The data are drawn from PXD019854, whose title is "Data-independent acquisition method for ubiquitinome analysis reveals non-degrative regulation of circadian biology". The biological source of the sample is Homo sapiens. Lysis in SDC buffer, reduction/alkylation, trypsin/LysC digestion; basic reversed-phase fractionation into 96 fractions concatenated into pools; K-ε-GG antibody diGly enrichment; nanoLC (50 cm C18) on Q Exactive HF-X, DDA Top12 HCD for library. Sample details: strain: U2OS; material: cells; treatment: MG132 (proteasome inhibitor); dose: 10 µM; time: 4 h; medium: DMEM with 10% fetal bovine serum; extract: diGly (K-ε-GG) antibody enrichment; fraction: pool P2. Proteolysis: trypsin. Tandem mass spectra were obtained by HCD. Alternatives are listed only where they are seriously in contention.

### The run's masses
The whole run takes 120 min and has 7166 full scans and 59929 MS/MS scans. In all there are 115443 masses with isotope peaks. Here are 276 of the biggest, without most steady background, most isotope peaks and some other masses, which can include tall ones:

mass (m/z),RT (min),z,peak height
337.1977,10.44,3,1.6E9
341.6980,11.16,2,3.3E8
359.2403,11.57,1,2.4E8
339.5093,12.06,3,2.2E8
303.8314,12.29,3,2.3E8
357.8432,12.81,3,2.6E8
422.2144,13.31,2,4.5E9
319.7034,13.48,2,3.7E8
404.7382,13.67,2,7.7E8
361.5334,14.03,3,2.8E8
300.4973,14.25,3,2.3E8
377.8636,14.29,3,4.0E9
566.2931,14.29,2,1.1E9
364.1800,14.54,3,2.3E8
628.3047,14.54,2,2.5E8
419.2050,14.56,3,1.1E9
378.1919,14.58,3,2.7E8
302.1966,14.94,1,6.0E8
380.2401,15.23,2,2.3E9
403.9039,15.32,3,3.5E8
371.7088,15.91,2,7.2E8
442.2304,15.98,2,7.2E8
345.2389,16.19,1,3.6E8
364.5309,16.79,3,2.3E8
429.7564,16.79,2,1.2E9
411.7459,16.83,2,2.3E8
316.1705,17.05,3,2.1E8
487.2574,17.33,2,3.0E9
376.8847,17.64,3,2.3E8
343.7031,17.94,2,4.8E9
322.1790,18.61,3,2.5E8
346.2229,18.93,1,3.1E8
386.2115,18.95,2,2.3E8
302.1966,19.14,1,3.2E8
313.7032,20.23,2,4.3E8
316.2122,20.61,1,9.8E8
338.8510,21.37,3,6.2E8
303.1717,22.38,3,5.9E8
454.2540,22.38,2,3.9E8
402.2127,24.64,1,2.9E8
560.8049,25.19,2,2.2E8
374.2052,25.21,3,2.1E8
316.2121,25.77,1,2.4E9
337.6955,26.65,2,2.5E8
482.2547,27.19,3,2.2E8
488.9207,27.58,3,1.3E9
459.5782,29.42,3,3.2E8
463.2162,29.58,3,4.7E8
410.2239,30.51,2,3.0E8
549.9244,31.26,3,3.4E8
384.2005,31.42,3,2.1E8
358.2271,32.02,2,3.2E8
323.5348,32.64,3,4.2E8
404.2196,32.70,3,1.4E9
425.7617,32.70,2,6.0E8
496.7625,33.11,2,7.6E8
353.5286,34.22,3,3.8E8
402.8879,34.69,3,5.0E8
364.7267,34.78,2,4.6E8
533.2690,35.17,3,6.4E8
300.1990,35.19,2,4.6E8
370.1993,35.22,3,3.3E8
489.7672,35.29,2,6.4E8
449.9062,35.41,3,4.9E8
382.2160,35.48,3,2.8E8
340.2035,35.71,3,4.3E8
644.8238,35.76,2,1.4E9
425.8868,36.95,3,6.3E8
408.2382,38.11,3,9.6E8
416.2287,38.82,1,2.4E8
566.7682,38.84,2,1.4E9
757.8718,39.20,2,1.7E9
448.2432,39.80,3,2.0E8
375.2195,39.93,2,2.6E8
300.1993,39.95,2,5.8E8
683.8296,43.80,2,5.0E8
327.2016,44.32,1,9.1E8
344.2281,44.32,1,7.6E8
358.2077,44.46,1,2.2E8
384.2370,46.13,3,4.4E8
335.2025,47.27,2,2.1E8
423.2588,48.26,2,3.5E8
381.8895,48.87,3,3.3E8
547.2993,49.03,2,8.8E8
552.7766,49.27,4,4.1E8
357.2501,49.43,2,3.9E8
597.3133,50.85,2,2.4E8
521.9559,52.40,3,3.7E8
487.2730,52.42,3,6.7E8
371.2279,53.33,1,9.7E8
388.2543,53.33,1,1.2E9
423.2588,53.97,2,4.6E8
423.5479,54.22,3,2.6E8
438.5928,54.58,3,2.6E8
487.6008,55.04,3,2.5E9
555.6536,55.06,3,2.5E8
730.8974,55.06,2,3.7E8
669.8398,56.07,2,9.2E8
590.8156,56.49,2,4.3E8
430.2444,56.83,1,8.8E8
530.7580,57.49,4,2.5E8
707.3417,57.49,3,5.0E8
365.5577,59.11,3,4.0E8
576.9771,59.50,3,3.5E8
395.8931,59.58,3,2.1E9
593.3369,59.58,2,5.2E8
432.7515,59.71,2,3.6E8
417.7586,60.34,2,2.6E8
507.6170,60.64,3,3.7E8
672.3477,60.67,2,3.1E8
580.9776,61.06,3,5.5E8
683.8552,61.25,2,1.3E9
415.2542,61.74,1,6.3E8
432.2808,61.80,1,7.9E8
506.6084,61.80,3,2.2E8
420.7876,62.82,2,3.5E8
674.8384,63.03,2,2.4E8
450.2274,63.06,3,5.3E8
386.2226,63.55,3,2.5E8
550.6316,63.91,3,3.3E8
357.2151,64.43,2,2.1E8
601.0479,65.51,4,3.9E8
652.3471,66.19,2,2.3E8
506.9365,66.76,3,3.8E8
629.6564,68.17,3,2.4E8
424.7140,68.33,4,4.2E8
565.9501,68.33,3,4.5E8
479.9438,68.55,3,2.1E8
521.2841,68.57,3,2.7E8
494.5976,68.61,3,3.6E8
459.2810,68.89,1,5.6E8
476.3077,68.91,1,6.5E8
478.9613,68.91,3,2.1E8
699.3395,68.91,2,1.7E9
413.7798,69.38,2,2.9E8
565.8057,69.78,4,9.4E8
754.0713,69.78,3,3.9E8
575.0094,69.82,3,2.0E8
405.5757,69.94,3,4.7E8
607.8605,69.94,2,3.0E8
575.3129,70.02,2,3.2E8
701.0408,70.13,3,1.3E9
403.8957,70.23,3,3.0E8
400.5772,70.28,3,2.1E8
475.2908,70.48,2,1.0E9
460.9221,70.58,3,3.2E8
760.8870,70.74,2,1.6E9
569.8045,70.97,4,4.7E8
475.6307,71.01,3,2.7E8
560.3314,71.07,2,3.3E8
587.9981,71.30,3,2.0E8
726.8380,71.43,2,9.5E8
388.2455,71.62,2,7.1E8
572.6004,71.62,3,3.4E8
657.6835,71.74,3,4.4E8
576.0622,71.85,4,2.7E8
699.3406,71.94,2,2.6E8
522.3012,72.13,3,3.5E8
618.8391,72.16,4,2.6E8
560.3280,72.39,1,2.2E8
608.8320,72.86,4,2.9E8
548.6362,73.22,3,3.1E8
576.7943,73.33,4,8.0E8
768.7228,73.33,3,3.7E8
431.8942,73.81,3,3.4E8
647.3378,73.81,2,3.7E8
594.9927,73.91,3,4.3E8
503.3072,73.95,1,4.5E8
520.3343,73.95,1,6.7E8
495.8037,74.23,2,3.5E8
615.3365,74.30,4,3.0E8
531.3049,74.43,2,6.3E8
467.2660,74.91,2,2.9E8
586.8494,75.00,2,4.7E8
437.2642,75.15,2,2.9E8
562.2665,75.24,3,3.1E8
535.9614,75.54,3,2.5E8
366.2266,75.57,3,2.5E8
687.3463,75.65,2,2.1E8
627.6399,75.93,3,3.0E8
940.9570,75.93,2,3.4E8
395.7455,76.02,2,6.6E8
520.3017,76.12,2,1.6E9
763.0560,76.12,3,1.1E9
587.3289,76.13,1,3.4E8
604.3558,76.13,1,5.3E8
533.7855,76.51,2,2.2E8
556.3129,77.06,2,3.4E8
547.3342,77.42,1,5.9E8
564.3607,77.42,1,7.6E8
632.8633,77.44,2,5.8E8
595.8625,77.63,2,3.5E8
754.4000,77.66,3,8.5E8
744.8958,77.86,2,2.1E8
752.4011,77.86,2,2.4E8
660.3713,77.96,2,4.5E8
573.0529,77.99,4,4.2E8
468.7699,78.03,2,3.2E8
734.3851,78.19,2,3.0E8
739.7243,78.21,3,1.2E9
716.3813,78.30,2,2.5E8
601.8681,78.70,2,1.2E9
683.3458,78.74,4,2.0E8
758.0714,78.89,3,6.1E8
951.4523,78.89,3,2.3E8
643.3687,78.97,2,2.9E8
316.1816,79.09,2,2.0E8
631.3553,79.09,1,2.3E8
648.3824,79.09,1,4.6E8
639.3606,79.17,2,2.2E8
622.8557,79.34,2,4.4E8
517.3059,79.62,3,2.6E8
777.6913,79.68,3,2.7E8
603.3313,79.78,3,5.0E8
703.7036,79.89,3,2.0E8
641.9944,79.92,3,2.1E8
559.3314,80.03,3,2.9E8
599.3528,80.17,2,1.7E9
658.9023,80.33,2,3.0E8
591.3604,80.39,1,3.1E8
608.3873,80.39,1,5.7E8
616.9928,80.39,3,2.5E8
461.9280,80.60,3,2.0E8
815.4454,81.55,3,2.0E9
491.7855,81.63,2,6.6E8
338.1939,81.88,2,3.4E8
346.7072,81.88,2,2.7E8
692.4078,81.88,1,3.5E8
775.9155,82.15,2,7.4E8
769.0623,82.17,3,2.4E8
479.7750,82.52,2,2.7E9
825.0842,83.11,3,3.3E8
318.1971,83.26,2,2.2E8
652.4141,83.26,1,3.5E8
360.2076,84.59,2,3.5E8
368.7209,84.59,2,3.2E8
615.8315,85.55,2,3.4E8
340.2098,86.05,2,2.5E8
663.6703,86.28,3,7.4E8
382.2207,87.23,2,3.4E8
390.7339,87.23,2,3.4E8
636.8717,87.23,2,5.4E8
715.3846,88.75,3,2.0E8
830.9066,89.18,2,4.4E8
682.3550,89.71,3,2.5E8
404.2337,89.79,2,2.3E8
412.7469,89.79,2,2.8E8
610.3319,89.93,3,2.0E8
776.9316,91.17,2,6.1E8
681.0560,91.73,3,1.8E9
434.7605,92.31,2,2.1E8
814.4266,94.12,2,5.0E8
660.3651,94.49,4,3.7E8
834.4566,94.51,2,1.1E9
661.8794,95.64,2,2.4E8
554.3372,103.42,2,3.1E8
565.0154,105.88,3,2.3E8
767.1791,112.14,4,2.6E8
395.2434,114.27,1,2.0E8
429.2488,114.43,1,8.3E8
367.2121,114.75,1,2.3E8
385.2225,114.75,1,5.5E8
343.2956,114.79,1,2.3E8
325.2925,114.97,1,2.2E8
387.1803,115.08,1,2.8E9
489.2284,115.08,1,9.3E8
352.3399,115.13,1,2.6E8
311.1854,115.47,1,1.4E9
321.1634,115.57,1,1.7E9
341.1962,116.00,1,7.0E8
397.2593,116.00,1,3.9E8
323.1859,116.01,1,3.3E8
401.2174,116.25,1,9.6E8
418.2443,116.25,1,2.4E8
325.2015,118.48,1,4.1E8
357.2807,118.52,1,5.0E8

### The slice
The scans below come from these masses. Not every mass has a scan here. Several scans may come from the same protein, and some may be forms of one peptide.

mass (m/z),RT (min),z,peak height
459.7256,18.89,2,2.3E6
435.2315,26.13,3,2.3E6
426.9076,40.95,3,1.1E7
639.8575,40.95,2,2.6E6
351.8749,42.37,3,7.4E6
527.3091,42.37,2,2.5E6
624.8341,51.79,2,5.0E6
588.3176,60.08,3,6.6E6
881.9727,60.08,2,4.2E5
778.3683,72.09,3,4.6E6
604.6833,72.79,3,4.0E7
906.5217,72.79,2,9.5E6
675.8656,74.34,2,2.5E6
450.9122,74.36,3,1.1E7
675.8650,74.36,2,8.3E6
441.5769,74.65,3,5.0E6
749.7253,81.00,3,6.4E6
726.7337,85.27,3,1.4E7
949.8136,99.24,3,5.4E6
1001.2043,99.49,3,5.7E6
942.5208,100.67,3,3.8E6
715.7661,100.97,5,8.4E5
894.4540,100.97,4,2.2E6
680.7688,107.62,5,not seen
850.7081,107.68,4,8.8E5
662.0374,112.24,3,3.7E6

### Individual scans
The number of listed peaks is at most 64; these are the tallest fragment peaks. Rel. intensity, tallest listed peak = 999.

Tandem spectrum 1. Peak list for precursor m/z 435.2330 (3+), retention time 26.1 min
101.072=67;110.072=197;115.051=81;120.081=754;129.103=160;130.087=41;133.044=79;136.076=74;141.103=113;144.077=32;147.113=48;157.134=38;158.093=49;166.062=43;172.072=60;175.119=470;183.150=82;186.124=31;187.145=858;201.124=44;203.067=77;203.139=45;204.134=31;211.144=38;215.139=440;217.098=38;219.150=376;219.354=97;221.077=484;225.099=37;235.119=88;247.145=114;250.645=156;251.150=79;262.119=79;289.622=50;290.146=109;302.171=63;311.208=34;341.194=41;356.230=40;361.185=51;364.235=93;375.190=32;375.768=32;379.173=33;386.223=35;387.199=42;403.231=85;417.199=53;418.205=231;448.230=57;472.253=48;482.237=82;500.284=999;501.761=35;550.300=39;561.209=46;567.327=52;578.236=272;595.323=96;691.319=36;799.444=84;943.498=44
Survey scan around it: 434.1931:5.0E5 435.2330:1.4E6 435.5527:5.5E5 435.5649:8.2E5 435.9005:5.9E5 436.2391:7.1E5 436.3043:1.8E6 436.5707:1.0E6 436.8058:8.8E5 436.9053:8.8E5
Candidates: {"VFNGSGK(gg)PIDR": "90%"}
Protein: V-type proton ATPase subunit B, brain isoform (ATP6V1B2, P21281)
Ions assigned:
  120.081 immonium F
  144.077 internal-NG-CO
  158.093 y1-NH3+
  172.072 internal-NG
  175.119 y1+
  183.150 internal-PI-CO
  211.144 internal-PI
  219.150 a2+
  247.145 b2+
  250.645 y4++
  262.119 internal-FN
  290.146 y2+
  361.185 b3+
  387.199 internal-SGK(gg)
  403.231 y3+
  418.205 b4+
  472.253 y8++
  500.284 y4+
  799.444 y6+
  943.498 y8+

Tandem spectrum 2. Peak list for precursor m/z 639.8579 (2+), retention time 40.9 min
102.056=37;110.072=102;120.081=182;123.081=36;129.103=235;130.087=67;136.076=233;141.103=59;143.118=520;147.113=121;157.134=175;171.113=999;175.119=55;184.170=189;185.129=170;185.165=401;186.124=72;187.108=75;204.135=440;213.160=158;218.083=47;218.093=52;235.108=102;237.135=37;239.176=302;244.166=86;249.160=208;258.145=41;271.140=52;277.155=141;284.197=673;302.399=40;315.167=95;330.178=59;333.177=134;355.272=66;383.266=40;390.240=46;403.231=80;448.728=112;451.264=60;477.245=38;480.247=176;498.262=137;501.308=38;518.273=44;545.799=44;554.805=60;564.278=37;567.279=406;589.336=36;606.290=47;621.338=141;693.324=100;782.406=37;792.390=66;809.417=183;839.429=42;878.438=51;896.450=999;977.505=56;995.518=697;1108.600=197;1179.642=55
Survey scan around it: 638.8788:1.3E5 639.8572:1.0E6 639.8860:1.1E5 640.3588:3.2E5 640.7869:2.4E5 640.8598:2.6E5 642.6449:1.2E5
Candidates: {"VAIVSK(gg)SFEGK": "99%"}
Protein: Insulin-degrading enzyme (IDE, P14735)
Ions assigned:
  102.056 immonium E
  120.081 immonium F
  129.103 y1-H2O+
  130.087 y1-NH3+
  143.118 a2+
  147.113 y1+
  157.134 internal-AI-CO
  171.113 b2+
  185.129 internal-AI
  185.165 internal-IV-CO
  186.124 y2-H2O+
  187.108 y2-NH3+
  204.135 y2+
  213.160 internal-IV
  235.108 internal-SF
  284.197 b3+
  315.167 y3-H2O+
  330.178 internal-SK(gg)
  333.177 y3+
  355.272 a4+
  383.266 b4+
  448.728 y7++
  477.245 internal-K(gg)SF
  480.247 y4+
  498.262 y8++
  545.799 y9-H2O++
  554.805 y9++
  564.278 internal-SK(gg)SF
  567.279 y5+
  606.290 internal-K(gg)SFE
  792.390 y6-NH3+
  809.417 y6+
  878.438 y7-H2O+
  896.450 y7+
  977.505 y8-H2O+
  995.518 y8+
  1108.600 y9+
  1179.642 y10+

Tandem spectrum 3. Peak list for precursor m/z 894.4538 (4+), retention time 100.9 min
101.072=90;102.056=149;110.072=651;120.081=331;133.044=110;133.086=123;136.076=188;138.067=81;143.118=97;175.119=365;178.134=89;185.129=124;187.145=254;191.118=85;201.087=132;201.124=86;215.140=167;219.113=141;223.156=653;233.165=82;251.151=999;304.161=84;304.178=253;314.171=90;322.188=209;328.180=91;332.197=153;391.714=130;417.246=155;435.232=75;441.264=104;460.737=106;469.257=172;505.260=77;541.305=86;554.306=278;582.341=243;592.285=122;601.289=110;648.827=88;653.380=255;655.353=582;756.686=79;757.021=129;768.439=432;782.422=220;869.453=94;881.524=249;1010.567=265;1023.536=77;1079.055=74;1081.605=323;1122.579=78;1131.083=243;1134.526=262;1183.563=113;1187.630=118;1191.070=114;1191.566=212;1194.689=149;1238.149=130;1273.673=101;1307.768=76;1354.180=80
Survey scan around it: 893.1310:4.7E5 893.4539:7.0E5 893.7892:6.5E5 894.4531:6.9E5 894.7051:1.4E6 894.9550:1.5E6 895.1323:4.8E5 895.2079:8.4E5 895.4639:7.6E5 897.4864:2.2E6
Candidates: {"HLAFLAESC(cam)ATLSQEQHSQELLAELLTHLER": "99%"}
Protein: FAST kinase domain-containing protein 4 (TBRG4, Q969Z0)
Ions assigned:
  101.072 immonium Q
  102.056 immonium E
  110.072 immonium H
  120.081 immonium F
  133.044 immonium C(cam)
  175.119 y1+
  185.129 internal-LA
  187.145 internal-TL-CO
  191.118 internal-AF-CO
  201.087 internal-AE
  201.124 internal-LS
  215.140 internal-TL
  219.113 internal-AF
  223.156 a2+
  251.151 b2+
  304.161 y2+
  304.178 b3-H2O+
  314.171 internal-LAE
  322.188 b3+
  328.180 y5++
  332.197 internal-LAF
  391.714 b7++
  417.246 y3+
  435.232 b8++
  441.264 y7++
  469.257 b4+
  541.305 y9++
  554.306 y4+
  582.341 b5+
  592.285 b11-H2O++
  601.289 b11++
  648.827 b12-H2O++
  653.380 b6+
  655.353 y5+
  756.686 b20+++
  757.021 b20+++ isotope
  768.439 y6+
  782.422 b7+
  869.453 b8+
  881.524 y7+
  1010.567 y8+
  1023.536 y17++
  1079.055 y18-NH3++
  1081.605 y9+
  1122.579 y19-NH3++
  1131.083 y19++
  1134.526 b20++
  1183.563 b11-H2O+
  1187.630 y20++
  1191.070 b21++
  1191.566 b21++ isotope
  1194.689 y10+
  1238.149 y21++
  1273.673 y22++
  1307.768 y11+

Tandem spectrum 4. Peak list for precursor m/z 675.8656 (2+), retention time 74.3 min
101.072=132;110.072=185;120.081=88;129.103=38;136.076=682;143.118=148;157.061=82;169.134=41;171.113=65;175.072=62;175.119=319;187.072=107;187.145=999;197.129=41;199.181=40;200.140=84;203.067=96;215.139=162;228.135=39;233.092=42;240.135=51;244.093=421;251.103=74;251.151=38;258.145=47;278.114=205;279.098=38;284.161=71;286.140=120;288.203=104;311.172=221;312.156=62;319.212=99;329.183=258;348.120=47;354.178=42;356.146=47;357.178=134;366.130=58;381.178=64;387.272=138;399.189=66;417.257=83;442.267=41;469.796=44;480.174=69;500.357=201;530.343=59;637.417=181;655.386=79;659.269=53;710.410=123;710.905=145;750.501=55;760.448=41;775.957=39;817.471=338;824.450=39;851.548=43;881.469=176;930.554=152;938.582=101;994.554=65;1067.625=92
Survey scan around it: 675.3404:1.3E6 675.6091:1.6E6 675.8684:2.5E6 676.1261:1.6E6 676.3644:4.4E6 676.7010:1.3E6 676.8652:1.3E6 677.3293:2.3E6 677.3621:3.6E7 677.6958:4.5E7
Candidates: {"ADGLLGM(ox)FLK(gg)R": "99%"}
Protein: ER membrane protein complex subunit 1 (EMC1, Q8N766)
Ions assigned:
  120.081 immonium F
  175.119 y1+
  187.072 b2+
  244.093 b3+
  329.183 a4+
  357.178 b4+
  417.257 y2+
  530.343 y3+
  760.448 y5-CH4SO+
  817.471 y6-CH4SO+
  824.450 y5+
  881.469 y6+
  930.554 y7-CH4SO+
  994.554 y7+

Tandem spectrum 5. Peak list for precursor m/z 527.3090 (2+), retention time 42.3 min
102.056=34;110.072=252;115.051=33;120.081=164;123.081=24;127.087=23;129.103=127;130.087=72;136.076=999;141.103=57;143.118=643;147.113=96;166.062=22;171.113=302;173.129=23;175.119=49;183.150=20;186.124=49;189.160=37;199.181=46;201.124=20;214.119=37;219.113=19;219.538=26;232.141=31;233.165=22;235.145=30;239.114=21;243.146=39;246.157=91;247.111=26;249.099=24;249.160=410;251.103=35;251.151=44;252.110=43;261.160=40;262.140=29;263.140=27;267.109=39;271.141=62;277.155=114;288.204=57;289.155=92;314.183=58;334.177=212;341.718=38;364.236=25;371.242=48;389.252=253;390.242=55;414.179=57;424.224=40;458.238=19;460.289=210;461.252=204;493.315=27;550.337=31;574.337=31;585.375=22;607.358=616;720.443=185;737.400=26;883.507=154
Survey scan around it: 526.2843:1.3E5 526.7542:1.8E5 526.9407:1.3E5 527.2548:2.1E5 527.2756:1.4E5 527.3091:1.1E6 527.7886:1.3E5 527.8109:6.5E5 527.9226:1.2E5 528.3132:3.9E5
Candidates: {"AVYIFAK(gg)K": "99%"}
Protein: Glutathione S-transferase theta-2B (GSTT2B, P0CG30) (or a close relative)
Ions assigned:
  120.081 immonium F
  129.103 y1-H2O+
  130.087 y1-NH3+
  136.076 immonium Y
  143.118 a2+
  147.113 y1+
  171.113 b2+
  219.113 internal-FA
  233.165 internal-IF-CO
  235.145 internal-VY-CO
  249.160 internal-YI-CO
  261.160 internal-IF
  263.140 internal-VY
  277.155 internal-YI
  314.183 internal-AK(gg)
  334.177 b3+
  371.242 y2-H2O+
  389.252 y2+
  424.224 internal-YIF
  460.289 y3+
  461.252 internal-FAK(gg)
  574.337 internal-IFAK(gg)
  607.358 y4+
  720.443 y5+
  883.507 y6+

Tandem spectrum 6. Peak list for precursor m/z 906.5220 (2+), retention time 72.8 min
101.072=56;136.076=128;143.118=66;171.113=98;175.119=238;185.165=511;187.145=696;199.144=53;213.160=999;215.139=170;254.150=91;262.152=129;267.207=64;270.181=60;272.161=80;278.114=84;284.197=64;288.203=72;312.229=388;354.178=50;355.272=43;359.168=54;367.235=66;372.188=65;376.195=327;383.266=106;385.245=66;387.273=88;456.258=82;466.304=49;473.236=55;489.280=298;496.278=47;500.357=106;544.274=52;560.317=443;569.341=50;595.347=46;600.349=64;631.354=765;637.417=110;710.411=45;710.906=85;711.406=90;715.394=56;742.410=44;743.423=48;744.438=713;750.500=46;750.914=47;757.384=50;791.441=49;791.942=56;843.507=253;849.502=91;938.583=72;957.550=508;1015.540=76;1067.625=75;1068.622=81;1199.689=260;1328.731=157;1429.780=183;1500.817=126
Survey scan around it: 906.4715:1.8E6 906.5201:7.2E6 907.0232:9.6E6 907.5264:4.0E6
Candidates: {"LVVATEK(gg)NVIAALNSR": "99%"}
Protein: ER membrane protein complex subunit 1 (EMC1, Q8N766)
Ions assigned:
  143.118 internal-VA-CO
  171.113 internal-VA
  175.119 y1+
  185.165 a2+
  199.144 internal-VV
  213.160 b2+
  254.150 internal-VAT-H2O
  262.152 y2+
  270.181 internal-VVA
  272.161 internal-VAT
  284.197 internal-VIA
  312.229 b3+
  354.178 internal-EK(gg)-H2O
  355.272 a4+
  359.168 y3-NH3+
  372.188 internal-EK(gg)
  376.195 y3+
  383.266 b4+
  456.258 internal-K(gg)NV
  466.304 b5-H2O+
  473.236 internal-TEK(gg)
  489.280 y4+
  544.274 internal-ATEK(gg)
  560.317 y5+
  569.341 internal-K(gg)NVI
  595.347 b6-H2O+
  600.349 y10++
  631.354 y6+
  710.411 b13-NH3++
  715.394 y12++
  744.438 y7+
  750.914 y13++
  791.441 y14-H2O++
  791.942 y14-H2O++ isotope
  843.507 y8+
  957.550 y9+
  1199.689 y10+
  1328.731 y11+
  1429.780 y12+
  1500.817 y13+

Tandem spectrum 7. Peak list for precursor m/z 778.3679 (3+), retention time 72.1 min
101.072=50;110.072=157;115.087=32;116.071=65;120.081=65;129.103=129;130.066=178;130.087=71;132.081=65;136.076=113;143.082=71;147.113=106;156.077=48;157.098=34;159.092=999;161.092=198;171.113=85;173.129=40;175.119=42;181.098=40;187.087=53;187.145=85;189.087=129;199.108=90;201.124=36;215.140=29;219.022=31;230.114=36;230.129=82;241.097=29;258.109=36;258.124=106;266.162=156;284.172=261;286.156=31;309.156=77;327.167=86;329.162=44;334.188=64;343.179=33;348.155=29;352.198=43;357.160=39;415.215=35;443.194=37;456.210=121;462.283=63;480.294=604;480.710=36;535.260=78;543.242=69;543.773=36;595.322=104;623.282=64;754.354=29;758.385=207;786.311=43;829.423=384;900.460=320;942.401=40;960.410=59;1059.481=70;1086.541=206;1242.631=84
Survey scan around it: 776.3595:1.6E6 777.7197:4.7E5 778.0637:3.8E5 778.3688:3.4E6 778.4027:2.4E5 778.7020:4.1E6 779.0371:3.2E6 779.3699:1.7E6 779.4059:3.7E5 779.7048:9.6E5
Candidates: {"TSPTQESC(cam)TVGVWAAYDPVHK": "99%"}
Protein: Zinc finger FYVE domain-containing protein 1 (ZFYVE1, Q9HBF4)
Ions assigned:
  101.072 immonium Q
  110.072 immonium H
  115.087 internal-AA-CO
  129.103 y1-H2O+
  130.087 y1-NH3+
  136.076 immonium Y
  143.082 internal-AA
  147.113 y1+
  157.098 internal-VG
  159.092 immonium W
  161.092 a2+
  171.113 internal-PT-CO
  173.129 internal-TV-CO
  181.098 internal-PT-H2O
  189.087 b2+
  199.108 internal-PT
  201.124 internal-TV
  230.114 internal-TQ
  230.129 internal-WA-CO
  258.109 internal-QE
  258.124 internal-WA
  266.162 y2-H2O+
  284.172 y2+
  286.156 internal-VW
  309.156 internal-PTQ-H2O
  327.167 internal-PTQ
  329.162 internal-WAA
  334.188 internal-PVH
  343.179 internal-GVW
  415.215 y7++
  456.210 internal-PTQE
  462.283 y4-H2O+
  480.294 y4+
  535.260 y9-NH3++
  543.242 internal-PTQES
  543.773 y9++
  595.322 y5+
  758.385 y6+
  829.423 y7+
  900.460 y8+
  1086.541 y9+
  1242.631 y11+

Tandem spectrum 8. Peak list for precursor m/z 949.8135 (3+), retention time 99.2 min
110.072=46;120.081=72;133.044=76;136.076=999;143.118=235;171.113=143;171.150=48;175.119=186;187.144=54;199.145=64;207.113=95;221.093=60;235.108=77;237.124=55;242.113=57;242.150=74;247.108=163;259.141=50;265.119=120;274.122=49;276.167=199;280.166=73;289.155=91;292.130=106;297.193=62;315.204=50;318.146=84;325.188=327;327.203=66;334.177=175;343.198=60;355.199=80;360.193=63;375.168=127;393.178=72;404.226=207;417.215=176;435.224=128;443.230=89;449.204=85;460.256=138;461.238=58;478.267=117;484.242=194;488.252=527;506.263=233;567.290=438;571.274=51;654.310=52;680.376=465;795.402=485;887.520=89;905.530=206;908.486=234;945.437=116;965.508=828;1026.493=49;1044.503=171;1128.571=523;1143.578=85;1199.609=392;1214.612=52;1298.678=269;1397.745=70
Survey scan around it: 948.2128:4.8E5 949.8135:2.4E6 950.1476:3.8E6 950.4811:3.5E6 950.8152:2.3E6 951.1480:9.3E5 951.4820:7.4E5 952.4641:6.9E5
Candidates: {"GIYTAPSGLESTC(cam)LVVAYGLDIYQTR": "99%"}
Protein: ER membrane protein complex subunit 1 (EMC1, Q8N766)
Ions assigned:
  133.044 immonium C(cam)
  136.076 immonium Y
  143.118 a2+
  171.113 b2+
  171.150 internal-VV-CO
  175.119 y1+
  199.145 internal-VV
  207.113 internal-AY-CO
  221.093 internal-YG
  235.108 internal-AY
  237.124 internal-YT-CO
  242.113 internal-PSG
  247.108 internal-YT-H2O
  259.141 y2-NH3+
  265.119 internal-YT
  274.122 internal-C(cam)L
  276.167 y2+
  292.130 internal-YQ
  334.177 b3+
  355.199 internal-PSGL
  375.168 internal-TC(cam)L
  393.178 internal-YQT
  404.226 y3+
  417.215 b4-H2O+
  435.224 b4+
  449.204 internal-YGLD
  478.267 a5+
  484.242 internal-PSGLE
  488.252 b5-H2O+
  506.263 b5+
  567.290 y4+
  571.274 internal-PSGLES
  680.376 y5+
  795.402 y6+
  908.486 y7+
  965.508 y8+
  1128.571 y9+
  1199.609 y10+
  1298.678 y11+
  1397.745 y12+

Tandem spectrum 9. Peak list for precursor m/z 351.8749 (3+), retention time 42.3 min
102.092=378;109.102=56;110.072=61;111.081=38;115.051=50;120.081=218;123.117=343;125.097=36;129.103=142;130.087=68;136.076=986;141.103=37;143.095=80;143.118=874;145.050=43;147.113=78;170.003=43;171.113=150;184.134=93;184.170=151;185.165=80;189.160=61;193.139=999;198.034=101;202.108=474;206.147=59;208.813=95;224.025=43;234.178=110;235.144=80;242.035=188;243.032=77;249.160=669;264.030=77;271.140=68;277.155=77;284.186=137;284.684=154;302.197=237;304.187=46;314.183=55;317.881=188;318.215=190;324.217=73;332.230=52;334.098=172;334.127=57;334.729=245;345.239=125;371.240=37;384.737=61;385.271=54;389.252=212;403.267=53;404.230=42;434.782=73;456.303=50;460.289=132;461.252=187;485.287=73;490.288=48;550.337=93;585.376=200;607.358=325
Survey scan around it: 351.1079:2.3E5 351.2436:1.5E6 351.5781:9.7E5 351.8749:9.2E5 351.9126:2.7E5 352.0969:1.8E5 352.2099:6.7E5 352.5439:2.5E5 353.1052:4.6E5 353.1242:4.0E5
The same neutral mass as scan 5, in a different charge state and at about the same time. Recurring here: scan 5's b2+, y1+, y2+, y3+ and y4+.
Candidates: {"AVYIFAK(gg)K": "99%"}
Protein: Glutathione S-transferase theta-2B (GSTT2B, P0CG30) (or a close relative)
Ions assigned:
  120.081 immonium F
  129.103 y1-H2O+
  130.087 y1-NH3+
  136.076 immonium Y
  143.118 a2+
  147.113 y1+
  171.113 b2+
  371.240 y2-H2O+
  389.252 y2+
  460.289 y3+
  461.252 internal-FAK(gg)
  607.358 y4+

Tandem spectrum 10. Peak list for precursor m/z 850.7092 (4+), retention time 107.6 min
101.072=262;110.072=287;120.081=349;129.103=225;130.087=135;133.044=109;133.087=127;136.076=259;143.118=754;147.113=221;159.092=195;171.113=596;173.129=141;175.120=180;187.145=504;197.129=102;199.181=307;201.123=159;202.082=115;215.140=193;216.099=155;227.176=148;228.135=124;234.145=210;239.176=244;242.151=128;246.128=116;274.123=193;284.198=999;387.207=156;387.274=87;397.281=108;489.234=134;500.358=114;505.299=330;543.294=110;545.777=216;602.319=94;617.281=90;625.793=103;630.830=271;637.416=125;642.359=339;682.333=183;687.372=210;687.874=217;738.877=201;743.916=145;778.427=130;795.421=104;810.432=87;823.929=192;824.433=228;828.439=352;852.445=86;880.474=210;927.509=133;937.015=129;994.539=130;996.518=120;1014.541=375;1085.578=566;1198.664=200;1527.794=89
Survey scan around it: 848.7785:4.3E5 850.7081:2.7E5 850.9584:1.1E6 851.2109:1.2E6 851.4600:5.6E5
Candidates: {"GLLIQDAHFHQLLC(cam)LLNSQIASVWHGTLSK": "99%"}
Protein: FAST kinase domain-containing protein 4 (TBRG4, Q969Z0)
Ions assigned:
  101.072 immonium Q
  110.072 immonium H
  120.081 immonium F
  129.103 y1-H2O+
  130.087 y1-NH3+
  133.044 immonium C(cam)
  143.118 a2+
  147.113 y1+
  159.092 immonium W
  171.113 b2+
  173.129 internal-LS-CO
  187.145 internal-TL-CO
  197.129 internal-TL-H2O
  199.181 internal-LL-CO
  201.123 internal-LS
  202.082 internal-NS
  215.140 internal-TL
  216.099 internal-SQ
  227.176 internal-LL
  228.135 internal-LN
  234.145 y2+
  242.151 internal-IQ
  246.128 internal-LC(cam)-CO
  274.123 internal-LC(cam)
  284.198 b3+
  387.207 internal-LLC(cam)
  397.281 b4+
  505.299 y5+
  543.294 y10++
  630.830 b11++
  642.359 y6+
  687.372 b12++
  687.874 b12++ isotope
  743.916 b13++
  810.432 y7-H2O+
  823.929 b14++
  824.433 b14++ isotope
  828.439 y7+
  880.474 b15++
  927.509 y8+
  937.015 b16++
  1014.541 y9+
  1085.578 y10+
  1198.664 y11+
  1527.794 y14+

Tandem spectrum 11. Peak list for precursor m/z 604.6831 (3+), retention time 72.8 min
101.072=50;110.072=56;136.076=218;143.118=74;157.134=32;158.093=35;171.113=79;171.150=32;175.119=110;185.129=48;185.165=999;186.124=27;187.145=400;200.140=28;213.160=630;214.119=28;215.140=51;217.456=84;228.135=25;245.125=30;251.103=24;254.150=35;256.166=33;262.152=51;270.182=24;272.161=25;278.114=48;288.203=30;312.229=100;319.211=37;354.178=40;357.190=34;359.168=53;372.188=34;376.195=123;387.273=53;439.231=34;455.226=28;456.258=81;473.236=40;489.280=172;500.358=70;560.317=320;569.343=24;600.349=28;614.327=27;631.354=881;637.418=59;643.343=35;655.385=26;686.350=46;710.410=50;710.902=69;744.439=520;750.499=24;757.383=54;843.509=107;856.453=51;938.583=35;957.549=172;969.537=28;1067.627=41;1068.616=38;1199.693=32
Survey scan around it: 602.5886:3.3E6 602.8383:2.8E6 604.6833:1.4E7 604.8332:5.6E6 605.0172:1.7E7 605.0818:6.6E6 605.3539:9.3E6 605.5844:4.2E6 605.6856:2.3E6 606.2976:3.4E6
The same neutral mass as scan 6, in a different charge state and at about the same time. Shared peaks include that scan's y4+, y5+, y6+, y7+, y8+, y9+, y10+ and y10++.
Candidates: {"LVVATEK(gg)NVIAALNSR": "99%"}
Protein: ER membrane protein complex subunit 1 (EMC1, Q8N766)
Ions assigned:
  143.118 internal-VA-CO
  157.134 internal-IA-CO
  158.093 y1-NH3+
  171.113 internal-VA
  175.119 y1+
  185.129 internal-IA
  185.165 a2+
  186.124 internal-NV-CO
  200.140 internal-LN-CO
  213.160 b2+
  214.119 internal-NV
  228.135 internal-LN
  245.125 y2-NH3+
  254.150 internal-VAT-H2O
  256.166 internal-IAA
  262.152 y2+
  270.182 internal-VVA
  272.161 internal-VAT
  312.229 b3+
  354.178 internal-EK(gg)-H2O
  357.190 internal-K(gg)N
  359.168 y3-NH3+
  372.188 internal-EK(gg)
  376.195 y3+
  455.226 internal-TEK(gg)-H2O
  456.258 internal-K(gg)NV
  473.236 internal-TEK(gg)
  489.280 y4+
  560.317 y5+
  569.343 internal-K(gg)NVI
  600.349 y10++
  614.327 y6-NH3+
  631.354 y6+
  710.410 b13-NH3++
  744.439 y7+
  843.509 y8+
  957.549 y9+
  969.537 b8+
  1068.616 b9+
  1199.693 y10+

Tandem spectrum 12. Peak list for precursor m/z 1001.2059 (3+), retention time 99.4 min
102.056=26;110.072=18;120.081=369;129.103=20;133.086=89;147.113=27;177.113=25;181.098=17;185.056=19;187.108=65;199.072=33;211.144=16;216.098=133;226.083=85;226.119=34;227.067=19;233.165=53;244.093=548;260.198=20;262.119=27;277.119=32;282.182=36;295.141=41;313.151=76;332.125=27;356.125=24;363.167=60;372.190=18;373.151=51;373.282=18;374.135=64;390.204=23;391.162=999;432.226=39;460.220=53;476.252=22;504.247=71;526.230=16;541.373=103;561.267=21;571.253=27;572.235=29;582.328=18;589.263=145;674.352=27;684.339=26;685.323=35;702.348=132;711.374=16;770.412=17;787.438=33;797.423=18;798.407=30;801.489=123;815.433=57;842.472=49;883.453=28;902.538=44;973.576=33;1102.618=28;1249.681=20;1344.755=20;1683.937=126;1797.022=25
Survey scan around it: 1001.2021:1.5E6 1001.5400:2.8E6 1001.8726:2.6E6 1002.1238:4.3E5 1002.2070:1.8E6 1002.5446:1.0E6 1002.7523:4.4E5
Candidates: {"NEFIPTNFEILPLEK(gg)EATPYPALIK": "99%"}
Protein: Insulin-degrading enzyme (IDE, P14735)
Ions assigned:
  102.056 immonium E
  120.081 immonium F
  129.103 y1-H2O+
  147.113 y1+
  211.144 internal-IP
  216.098 a2+
  226.083 b2-H2O+
  227.067 b2-NH3+
  244.093 b2+
  260.198 y2+
  262.119 internal-NF
  277.119 internal-EF
  282.182 internal-PAL
  295.141 internal-PTN-H2O
  313.151 internal-PTN
  363.167 a3+
  372.190 internal-EK(gg)
  373.151 b3-H2O+
  373.282 y3+
  374.135 b3-NH3+
  390.204 internal-EFI
  391.162 b3+
  460.220 internal-PTNF
  476.252 a4+
  504.247 b4+
  541.373 y5+
  582.328 internal-PLEK(gg)
  589.263 internal-PTNFE
  674.352 a6+
  684.339 b6-H2O+
  685.323 b6-NH3+
  702.348 b6+
  711.374 internal-PLEK(gg)E
  801.489 y7+
  842.472 y14++
  902.538 y8+
  973.576 y9+
  1102.618 y10+
  1249.681 y21++
  1344.755 y11+
  1683.937 y14+
  1797.022 y15+

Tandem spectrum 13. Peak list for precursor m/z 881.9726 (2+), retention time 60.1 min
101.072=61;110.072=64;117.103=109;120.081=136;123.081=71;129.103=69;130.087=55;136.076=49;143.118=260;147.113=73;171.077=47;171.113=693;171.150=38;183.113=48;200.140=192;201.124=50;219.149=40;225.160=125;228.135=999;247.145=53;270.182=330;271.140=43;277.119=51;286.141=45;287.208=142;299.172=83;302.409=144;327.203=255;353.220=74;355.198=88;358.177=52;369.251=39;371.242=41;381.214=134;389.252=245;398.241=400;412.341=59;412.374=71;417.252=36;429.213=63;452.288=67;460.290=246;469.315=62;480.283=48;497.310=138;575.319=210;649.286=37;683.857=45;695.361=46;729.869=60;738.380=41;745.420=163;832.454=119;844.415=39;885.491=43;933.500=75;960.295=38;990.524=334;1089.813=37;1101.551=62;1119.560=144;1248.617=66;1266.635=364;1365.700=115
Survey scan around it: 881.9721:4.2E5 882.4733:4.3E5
Candidates: {"AVVQVFEGTSGIDAK(gg)K": "99%"}
Protein: V-type proton ATPase subunit B, brain isoform (ATP6V1B2, P21281)
Ions assigned:
  101.072 immonium Q
  120.081 immonium F
  129.103 y1-H2O+
  130.087 y1-NH3+
  143.118 a2+
  147.113 y1+
  171.113 b2+
  200.140 internal-VQ-CO
  219.149 internal-VF-CO
  228.135 internal-VQ
  247.145 internal-VF
  270.182 b3+
  277.119 internal-FE
  286.141 internal-GID
  327.203 internal-VVQ
  371.242 y2-H2O+
  381.214 b4-NH3+
  389.252 y2+
  398.241 b4+
  429.213 internal-DAK(gg)
  460.290 y3+
  469.315 a5+
  480.283 b5-NH3+
  497.310 b5+
  575.319 y4+
  738.380 y13-H2O++
  745.420 y6+
  832.454 y7+
  933.500 y8+
  990.524 y9+
  1101.551 y10-H2O+
  1119.560 y10+
  1248.617 y11-H2O+
  1266.635 y11+
  1365.700 y12+

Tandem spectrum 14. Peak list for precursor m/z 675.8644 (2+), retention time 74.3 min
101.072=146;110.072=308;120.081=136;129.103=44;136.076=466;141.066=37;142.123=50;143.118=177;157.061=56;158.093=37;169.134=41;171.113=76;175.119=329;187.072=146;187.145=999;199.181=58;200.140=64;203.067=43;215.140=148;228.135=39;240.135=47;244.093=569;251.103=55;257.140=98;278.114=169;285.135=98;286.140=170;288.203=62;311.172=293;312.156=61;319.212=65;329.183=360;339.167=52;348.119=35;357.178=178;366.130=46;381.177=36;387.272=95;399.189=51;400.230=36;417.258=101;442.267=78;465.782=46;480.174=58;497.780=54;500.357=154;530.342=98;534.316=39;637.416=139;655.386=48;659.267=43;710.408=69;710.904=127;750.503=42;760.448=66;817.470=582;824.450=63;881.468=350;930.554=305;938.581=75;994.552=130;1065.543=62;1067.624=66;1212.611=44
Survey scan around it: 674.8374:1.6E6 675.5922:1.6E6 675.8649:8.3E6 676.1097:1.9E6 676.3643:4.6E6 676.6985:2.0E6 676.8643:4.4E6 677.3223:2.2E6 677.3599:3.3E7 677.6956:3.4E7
The same precursor as scan 4 and at about the same time. Shared peaks include scan 4's b3+, b4+, y1+, y2+, y3+, y5+, y6+ and y7+.
Candidates: {"ADGLLGM(ox)FLK(gg)R": "99%"}
Protein: ER membrane protein complex subunit 1 (EMC1, Q8N766)
Ions assigned:
  120.081 immonium F
  158.093 y1-NH3+
  175.119 y1+
  187.072 b2+
  244.093 b3+
  286.140 internal-DGL
  329.183 a4+
  339.167 b4-H2O+
  357.178 b4+
  400.230 y2-NH3+
  417.258 y2+
  465.782 y7-CH4SO++
  497.780 y7++
  530.342 y3+
  760.448 y5-CH4SO+
  817.470 y6-CH4SO+
  824.450 y5+
  881.468 y6+
  930.554 y7-CH4SO+
  994.552 y7+

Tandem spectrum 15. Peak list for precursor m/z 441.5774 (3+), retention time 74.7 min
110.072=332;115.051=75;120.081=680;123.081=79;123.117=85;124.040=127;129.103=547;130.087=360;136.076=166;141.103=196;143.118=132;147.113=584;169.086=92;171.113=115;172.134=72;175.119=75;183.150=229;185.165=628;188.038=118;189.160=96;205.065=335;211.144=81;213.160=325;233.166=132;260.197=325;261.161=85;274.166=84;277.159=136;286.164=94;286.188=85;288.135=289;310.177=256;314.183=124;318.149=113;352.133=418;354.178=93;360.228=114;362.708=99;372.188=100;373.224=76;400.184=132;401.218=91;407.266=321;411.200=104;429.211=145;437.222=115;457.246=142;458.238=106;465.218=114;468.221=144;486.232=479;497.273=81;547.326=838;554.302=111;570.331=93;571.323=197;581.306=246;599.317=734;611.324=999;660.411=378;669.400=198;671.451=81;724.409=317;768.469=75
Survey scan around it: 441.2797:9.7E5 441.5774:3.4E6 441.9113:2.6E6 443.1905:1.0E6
Candidates: {"K(gg)ADGLLGM(ox)FLK": "99%"}
Protein: ER membrane protein complex subunit 1 (EMC1, Q8N766)
Ions assigned:
  120.081 immonium F
  129.103 y1-H2O+
  130.087 y1-NH3+
  143.118 internal-GL-CO
  147.113 y1+
  171.113 internal-GL
  205.065 internal-GM(ox)
  233.166 internal-FL-CO
  260.197 y2+
  261.161 internal-FL
  286.188 a2+
  314.183 b2+
  318.149 internal-LGM(ox)
  352.133 internal-GM(ox)F
  362.708 y6++
  401.218 a3+
  407.266 y3+
  411.200 b3-H2O+
  429.211 b3+
  458.238 a4+
  465.218 internal-LGM(ox)F
  468.221 b4-H2O+
  486.232 b4+
  547.326 y5-CH4SO+
  554.302 y4+
  571.323 a5+
  581.306 b5-H2O+
  599.317 b5+
  611.324 y5+
  660.411 y6-CH4SO+
  724.409 y6+

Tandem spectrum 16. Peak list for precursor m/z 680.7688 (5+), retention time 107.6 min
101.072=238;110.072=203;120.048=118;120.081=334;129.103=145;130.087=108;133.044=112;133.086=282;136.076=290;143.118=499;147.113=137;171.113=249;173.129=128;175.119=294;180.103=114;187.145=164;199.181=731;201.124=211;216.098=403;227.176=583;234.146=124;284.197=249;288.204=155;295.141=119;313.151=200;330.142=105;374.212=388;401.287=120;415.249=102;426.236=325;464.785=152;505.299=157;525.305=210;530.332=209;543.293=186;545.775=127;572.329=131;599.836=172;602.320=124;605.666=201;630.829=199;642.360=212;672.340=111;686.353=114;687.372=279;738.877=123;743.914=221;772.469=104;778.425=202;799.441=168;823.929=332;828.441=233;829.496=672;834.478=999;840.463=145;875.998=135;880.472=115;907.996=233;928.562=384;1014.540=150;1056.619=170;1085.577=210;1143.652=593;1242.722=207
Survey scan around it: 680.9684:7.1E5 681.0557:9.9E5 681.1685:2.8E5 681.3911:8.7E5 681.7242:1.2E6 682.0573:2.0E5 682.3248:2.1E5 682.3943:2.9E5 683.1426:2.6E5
The same neutral mass as scan 10, at another charge and at about the same time. The peaks in common include scan 10's y1+, y2+, y5+, y6+, y7+, y9+, y10+ and y10++.
Candidates: {"GLLIQDAHFHQLLC(cam)LLNSQIASVWHGTLSK": "99%"}
Protein: FAST kinase domain-containing protein 4 (TBRG4, Q969Z0)
Ions assigned:
  101.072 immonium Q
  110.072 immonium H
  120.081 immonium F
  129.103 y1-H2O+
  130.087 y1-NH3+
  133.044 immonium C(cam)
  143.118 a2+
  147.113 y1+
  171.113 b2+
  234.146 y2+
  284.197 b3+
  330.142 internal-NSQ
  505.299 y5+
  543.293 y10++
  599.836 y11++
  630.829 b11++
  642.360 y6+
  687.372 b12++
  743.914 b13++
  823.929 b14++
  828.441 y7+
  880.472 b15++
  1014.540 y9+
  1085.577 y10+

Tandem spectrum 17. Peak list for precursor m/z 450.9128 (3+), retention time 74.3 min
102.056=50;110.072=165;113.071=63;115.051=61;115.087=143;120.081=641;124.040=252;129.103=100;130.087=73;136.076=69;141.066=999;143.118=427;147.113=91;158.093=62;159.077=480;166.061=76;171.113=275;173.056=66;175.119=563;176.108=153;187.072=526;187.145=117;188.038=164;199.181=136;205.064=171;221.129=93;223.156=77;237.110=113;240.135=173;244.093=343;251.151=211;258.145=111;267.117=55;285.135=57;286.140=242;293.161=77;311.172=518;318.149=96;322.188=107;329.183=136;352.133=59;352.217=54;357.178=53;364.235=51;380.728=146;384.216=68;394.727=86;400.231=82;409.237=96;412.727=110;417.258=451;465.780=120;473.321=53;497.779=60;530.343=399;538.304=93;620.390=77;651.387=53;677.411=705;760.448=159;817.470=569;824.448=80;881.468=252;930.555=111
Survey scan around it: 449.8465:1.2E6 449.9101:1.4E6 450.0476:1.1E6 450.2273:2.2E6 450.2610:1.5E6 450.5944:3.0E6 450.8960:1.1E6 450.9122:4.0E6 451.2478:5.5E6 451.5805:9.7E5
The same neutral mass as scan 4, at another charge and at about the same time. Recurring here: that scan's b2+, b3+, b4+, y1+, y2+, y3+, y5+ and y6+.
Candidates: {"ADGLLGM(ox)FLK(gg)R": "99%"}
Protein: ER membrane protein complex subunit 1 (EMC1, Q8N766)
Ions assigned:
  120.081 immonium F
  158.093 y1-NH3+
  159.077 a2+
  175.119 y1+
  187.072 b2+
  244.093 b3+
  286.140 internal-DGL
  318.149 internal-LGM(ox)
  329.183 a4+
  352.133 internal-GM(ox)F
  357.178 b4+
  380.728 y5-CH4SO++
  400.231 y2-NH3+
  412.727 y5++
  417.258 y2+
  465.780 y7-CH4SO++
  497.779 y7++
  530.343 y3+
  677.411 y4+
  760.448 y5-CH4SO+
  817.470 y6-CH4SO+
  824.448 y5+
  881.468 y6+
  930.555 y7-CH4SO+

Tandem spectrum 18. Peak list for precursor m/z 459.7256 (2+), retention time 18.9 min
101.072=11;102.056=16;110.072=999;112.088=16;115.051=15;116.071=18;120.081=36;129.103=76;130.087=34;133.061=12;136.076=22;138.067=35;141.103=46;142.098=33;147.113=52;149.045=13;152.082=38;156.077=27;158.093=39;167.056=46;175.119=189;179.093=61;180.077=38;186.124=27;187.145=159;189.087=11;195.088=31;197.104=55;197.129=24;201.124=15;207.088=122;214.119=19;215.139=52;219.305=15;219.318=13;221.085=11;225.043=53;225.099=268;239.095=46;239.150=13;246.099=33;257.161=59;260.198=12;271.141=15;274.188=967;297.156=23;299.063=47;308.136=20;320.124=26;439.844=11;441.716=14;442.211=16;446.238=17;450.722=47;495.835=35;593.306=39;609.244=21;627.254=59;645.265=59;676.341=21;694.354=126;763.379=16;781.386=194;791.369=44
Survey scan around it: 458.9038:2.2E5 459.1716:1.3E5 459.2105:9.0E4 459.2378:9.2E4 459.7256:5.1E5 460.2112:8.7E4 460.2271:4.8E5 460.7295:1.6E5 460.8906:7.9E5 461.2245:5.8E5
Candidates: {"HSTFGDVR": "99%"}
Protein: Necdin (NDN, Q99608)
Ions assigned:
  110.072 immonium H
  112.088 immonium R-NH3
  120.081 immonium F
  158.093 y1-NH3+
  175.119 y1+
  189.087 internal-ST
  197.104 a2+
  207.088 b2-H2O+
  225.099 b2+
  257.161 y2-NH3+
  274.188 y2+
  297.156 y5++
  308.136 b3-H2O+
  320.124 internal-FGD
  446.238 y4+
  450.722 p-H2O++
  593.306 y5+
  627.254 b6-H2O+
  645.265 b6+
  676.341 y6-H2O+
  694.354 y6+
  763.379 y7-H2O+
  781.386 y7+

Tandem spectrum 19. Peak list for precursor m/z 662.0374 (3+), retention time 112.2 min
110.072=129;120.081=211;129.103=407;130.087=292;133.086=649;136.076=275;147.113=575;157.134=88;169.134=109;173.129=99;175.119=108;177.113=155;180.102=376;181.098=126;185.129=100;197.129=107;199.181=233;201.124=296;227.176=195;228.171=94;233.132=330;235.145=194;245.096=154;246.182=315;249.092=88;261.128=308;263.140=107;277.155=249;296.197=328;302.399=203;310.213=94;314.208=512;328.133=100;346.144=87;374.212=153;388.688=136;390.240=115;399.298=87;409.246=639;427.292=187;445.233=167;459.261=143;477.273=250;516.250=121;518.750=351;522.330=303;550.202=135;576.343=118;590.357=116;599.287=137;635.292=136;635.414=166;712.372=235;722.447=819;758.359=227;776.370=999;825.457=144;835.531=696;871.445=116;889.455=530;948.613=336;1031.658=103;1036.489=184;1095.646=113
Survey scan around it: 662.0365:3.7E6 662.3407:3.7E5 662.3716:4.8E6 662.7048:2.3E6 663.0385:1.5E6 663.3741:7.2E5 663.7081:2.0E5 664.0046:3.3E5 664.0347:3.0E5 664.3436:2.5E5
Candidates: {"M(diox)PMTGLLLM(ox)ILSLIYVK": "55%", "MPM(diox)TGLLLM(ox)ILSLIYVK": "35%"}
The doubt is over which residue is modified.
Protein: Necdin (NDN, Q99608)
Ions assigned for the first candidate:
  129.103 y1-H2O+
  130.087 y1-NH3+
  136.076 immonium Y
  147.113 y1+
  173.129 internal-LS-CO
  199.181 internal-LL-CO
  201.124 internal-LS
  227.176 internal-LL
  228.171 y2-H2O+
  233.132 internal-LM(ox)-CO
  235.145 internal-YV-CO
  246.182 y2+
  261.128 internal-LM(ox)
  263.140 internal-YV
  277.155 internal-IY
  296.197 internal-ILS-H2O
  314.208 internal-ILS
  374.212 internal-LLM(ox)
  390.240 internal-LIY
  409.246 y3+
  427.292 internal-ILSL
  477.273 internal-SLIY
  522.330 y4+
  550.202 b5+
  635.414 y5+
  722.447 y6+
  758.359 b7-H2O+
  776.370 b7+
  835.531 y7+
  871.445 b8-H2O+
  889.455 b8+
  948.613 y8+
  1031.658 y9-CH4SO+
  1036.489 b9+
  1095.646 y9+

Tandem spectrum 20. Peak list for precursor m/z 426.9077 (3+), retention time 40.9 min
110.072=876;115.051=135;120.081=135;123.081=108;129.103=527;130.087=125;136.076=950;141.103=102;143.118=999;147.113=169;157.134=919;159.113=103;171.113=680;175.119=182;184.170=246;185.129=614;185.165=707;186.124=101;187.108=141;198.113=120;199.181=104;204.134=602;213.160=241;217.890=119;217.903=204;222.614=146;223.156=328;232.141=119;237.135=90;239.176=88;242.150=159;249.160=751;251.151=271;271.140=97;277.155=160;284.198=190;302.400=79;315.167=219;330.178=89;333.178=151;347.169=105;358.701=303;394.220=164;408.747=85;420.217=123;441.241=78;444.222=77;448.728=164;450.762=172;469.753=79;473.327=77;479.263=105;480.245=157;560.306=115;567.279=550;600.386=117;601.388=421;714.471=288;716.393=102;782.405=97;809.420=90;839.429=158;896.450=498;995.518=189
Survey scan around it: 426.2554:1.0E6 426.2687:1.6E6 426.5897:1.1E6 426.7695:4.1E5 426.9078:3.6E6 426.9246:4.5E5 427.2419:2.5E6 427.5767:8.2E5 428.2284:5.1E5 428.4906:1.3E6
Same neutral mass as scan 2, in a different charge state and at about the same time. The peaks in common include scan 2's y2+, y3+, y4+, y5+, y6+, y7+, y7++ and y8+.
Candidates: {"VAIVSK(gg)SFEGK": "99%"}
Protein: Insulin-degrading enzyme (IDE, P14735)
Ions assigned:
  120.081 immonium F
  129.103 y1-H2O+
  130.087 y1-NH3+
  143.118 a2+
  147.113 y1+
  171.113 b2+
  186.124 y2-H2O+
  187.108 y2-NH3+
  204.134 y2+
  284.198 b3+
  315.167 y3-H2O+
  333.178 y3+
  448.728 y7++
  480.245 y4+
  567.279 y5+
  809.420 y6+
  896.450 y7+
  995.518 y8+

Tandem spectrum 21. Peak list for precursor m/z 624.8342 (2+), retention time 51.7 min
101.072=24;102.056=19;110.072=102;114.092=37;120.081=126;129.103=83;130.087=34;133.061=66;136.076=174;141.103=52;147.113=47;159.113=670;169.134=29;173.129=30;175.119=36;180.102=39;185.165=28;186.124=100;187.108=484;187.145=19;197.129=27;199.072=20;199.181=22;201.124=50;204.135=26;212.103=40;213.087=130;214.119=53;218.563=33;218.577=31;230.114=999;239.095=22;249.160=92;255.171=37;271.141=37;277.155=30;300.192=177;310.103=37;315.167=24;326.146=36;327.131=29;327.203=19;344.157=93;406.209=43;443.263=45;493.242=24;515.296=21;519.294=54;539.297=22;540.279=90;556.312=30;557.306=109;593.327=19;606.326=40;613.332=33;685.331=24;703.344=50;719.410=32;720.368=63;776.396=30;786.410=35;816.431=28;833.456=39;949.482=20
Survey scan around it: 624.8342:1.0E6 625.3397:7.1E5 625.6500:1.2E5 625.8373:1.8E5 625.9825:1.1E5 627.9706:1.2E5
Candidates: {"SVLYK(gg)SLNPN": "99%"}
Protein: ER membrane protein complex subunit 1 (EMC1, Q8N766)
Ions assigned:
  133.061 y1+
  136.076 immonium Y
  159.113 a2+
  173.129 internal-SL-CO
  187.108 b2+
  201.124 internal-SL
  212.103 y2-H2O+
  213.087 y2-NH3+
  230.114 y2+
  249.160 internal-LY-CO
  277.155 internal-LY
  300.192 b3+
  315.167 internal-SLN
  326.146 y3-H2O+
  327.131 y3-NH3+
  344.157 y3+
  406.209 internal-YK(gg)
  443.263 internal-K(gg)SL
  493.242 internal-YK(gg)S
  519.294 internal-LYK(gg)
  557.306 internal-K(gg)SLN
  606.326 internal-LYK(gg)S
  786.410 y6+
  949.482 y7+

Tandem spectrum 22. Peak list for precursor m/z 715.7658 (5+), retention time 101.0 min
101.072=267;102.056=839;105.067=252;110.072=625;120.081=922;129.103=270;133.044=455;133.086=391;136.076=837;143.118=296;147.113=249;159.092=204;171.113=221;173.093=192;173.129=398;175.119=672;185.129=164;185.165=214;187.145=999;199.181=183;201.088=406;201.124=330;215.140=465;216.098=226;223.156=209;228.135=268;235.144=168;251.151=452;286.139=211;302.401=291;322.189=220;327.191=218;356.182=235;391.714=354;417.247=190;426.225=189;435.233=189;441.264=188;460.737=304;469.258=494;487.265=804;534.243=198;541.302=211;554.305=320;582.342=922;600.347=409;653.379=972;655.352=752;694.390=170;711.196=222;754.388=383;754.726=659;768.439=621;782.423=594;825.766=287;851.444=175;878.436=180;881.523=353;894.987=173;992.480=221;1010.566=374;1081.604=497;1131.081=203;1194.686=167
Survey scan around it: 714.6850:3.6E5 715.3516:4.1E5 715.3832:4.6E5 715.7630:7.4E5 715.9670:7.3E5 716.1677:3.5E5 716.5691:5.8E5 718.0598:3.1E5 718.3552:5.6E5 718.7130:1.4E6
Same neutral mass as scan 3, in a different charge state and at about the same time. Recurring here: scan 3's y6+, y7+, y7++, y8+, y9+, y9++, y10+ and y19++.
Candidates: {"HLAFLAESC(cam)ATLSQEQHSQELLAELLTHLER": "99%"}
Protein: FAST kinase domain-containing protein 4 (TBRG4, Q969Z0)
Ions assigned:
  101.072 immonium Q
  102.056 immonium E
  110.072 immonium H
  120.081 immonium F
  133.044 immonium C(cam)
  173.093 internal-AT
  173.129 internal-LS-CO
  175.119 y1+
  185.129 internal-LA
  187.145 internal-TL-CO
  201.088 internal-AE
  201.124 internal-LS
  215.140 internal-TL
  216.098 internal-SQ
  223.156 a2+
  251.151 b2+
  322.189 b3+
  327.191 b6++
  391.714 b7++
  417.247 y3+
  426.225 b8-H2O++
  435.233 b8++
  441.264 y7++
  469.258 b4+
  541.302 y9++
  554.305 y4+
  582.342 b5+
  653.379 b6+
  655.352 y5+
  754.388 y19+++
  754.726 y19+++ isotope
  768.439 y6+
  782.423 b7+
  825.766 y21+++
  851.444 b8-H2O+
  881.523 y7+
  894.987 y15++
  1010.566 y8+
  1081.604 y9+
  1131.081 y19++
  1194.686 y10+

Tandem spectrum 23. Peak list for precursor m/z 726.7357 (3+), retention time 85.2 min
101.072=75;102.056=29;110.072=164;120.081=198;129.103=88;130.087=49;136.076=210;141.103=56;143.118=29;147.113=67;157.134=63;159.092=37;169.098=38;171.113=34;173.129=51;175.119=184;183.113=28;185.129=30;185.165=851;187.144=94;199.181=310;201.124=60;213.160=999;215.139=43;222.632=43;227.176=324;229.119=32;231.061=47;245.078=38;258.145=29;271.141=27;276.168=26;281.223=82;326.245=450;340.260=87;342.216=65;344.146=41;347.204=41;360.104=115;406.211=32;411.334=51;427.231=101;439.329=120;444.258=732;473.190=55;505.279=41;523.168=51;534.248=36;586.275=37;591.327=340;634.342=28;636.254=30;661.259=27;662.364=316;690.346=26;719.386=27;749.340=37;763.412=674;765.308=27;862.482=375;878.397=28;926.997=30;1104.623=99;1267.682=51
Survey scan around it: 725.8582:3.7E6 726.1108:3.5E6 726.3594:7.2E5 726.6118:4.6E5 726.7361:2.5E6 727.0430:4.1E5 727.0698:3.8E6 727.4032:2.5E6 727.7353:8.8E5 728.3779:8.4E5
Candidates: {"VLLLIDDEYK(gg)VTAFPATR": "99%"}
Protein: ER membrane protein complex subunit 1 (EMC1, Q8N766)
Ions assigned:
  102.056 immonium E
  120.081 immonium F
  136.076 immonium Y
  141.103 internal-PA-CO
  169.098 internal-PA
  173.129 internal-VT-CO
  175.119 y1+
  183.113 internal-VT-H2O
  185.165 a2+
  199.181 internal-LL-CO
  201.124 internal-VT
  213.160 b2+
  222.632 y4++
  227.176 internal-LL
  229.119 internal-ID
  231.061 internal-DD
  245.078 internal-DE
  276.168 y2+
  326.245 b3+
  340.260 internal-LLL
  342.216 internal-K(gg)V
  344.146 internal-IDD
  347.204 y3+
  360.104 internal-DDE
  406.211 internal-YK(gg)
  411.334 a4+
  427.231 y4-NH3+
  439.329 b4+
  444.258 y4+
  473.190 internal-IDDE
  505.279 internal-YK(gg)V
  523.168 internal-DDEY
  591.327 y5+
  634.342 y10++
  662.364 y6+
  690.346 y11-NH3++
  763.412 y7+
  862.482 y8+
  1104.623 y9+
  1267.682 y10+

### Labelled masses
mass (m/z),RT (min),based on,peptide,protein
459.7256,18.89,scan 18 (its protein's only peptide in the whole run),HSTFGDVR,NDN (rests on one peptide)
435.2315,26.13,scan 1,VFNGSGK(gg)PIDR,ATP6V1B2
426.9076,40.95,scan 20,VAIVSK(gg)SFEGK,IDE
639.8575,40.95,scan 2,VAIVSK(gg)SFEGK,IDE
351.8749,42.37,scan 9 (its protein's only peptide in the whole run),AVYIFAK(gg)K,GSTT2B (or a close relative) (rests on one peptide)
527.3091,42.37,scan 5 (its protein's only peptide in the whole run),AVYIFAK(gg)K,GSTT2B (or a close relative) (rests on one peptide)
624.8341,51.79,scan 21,SVLYK(gg)SLNPN,EMC1
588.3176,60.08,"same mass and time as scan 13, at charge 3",AVVQVFEGTSGIDAK(gg)K,ATP6V1B2
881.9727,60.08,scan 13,AVVQVFEGTSGIDAK(gg)K,ATP6V1B2
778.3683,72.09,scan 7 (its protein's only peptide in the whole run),TSPTQESC(cam)TVGVWAAYDPVHK,ZFYVE1 (rests on one peptide)
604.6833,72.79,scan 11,LVVATEK(gg)NVIAALNSR,EMC1
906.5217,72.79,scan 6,LVVATEK(gg)NVIAALNSR,EMC1
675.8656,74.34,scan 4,ADGLLGM(ox)FLK(gg)R,EMC1
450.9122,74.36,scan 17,ADGLLGM(ox)FLK(gg)R,EMC1
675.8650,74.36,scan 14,ADGLLGM(ox)FLK(gg)R,EMC1
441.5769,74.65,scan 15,K(gg)ADGLLGM(ox)FLK,EMC1
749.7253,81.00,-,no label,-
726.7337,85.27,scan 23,VLLLIDDEYK(gg)VTAFPATR,EMC1
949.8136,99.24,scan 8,GIYTAPSGLESTC(cam)LVVAYGLDIYQTR,EMC1
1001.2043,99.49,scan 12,NEFIPTNFEILPLEK(gg)EATPYPALIK,IDE
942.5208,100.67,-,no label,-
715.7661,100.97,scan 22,HLAFLAESC(cam)ATLSQEQHSQELLAELLTHLER,TBRG4
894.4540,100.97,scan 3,HLAFLAESC(cam)ATLSQEQHSQELLAELLTHLER,TBRG4
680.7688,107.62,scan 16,GLLIQDAHFHQLLC(cam)LLNSQIASVWHGTLSK,TBRG4
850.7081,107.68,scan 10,GLLIQDAHFHQLLC(cam)LLNSQIASVWHGTLSK,TBRG4
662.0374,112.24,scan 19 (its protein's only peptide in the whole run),M(diox)PMTGLLLM(ox)ILSLIYVK (site uncertain),NDN (rests on one peptide)

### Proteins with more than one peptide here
- Scans 1 and 13: 2 peptides of V-type proton ATPase subunit B, brain isoform (ATP6V1B2, P21281). These scans cover residues 94-109 and 131-141 of its 511 residues.
- Scans 2, 12 and 20: 2 peptides of Insulin-degrading enzyme (IDE, P14735). These scans cover residues 478-488 and 528-552 of its 1019 residues.
- Scans 3, 10, 16 and 22: 2 peptides of FAST kinase domain-containing protein 4 (TBRG4, Q969Z0). These scans cover residues 119-148 and 183-213 of its 631 residues.
- Scans 4, 6, 8, 11, 14, 15, 17, 21 and 23: 6 peptides of ER membrane protein complex subunit 1 (EMC1, Q8N766). These scans cover residues 54-69, 476-487, 639-656, 730-739 and 921-946 of its 993 residues.
- Scans 18 and 19: 2 peptides of Necdin (NDN, Q99608). These scans cover residues 185-201 and 225-232 of its 321 residues.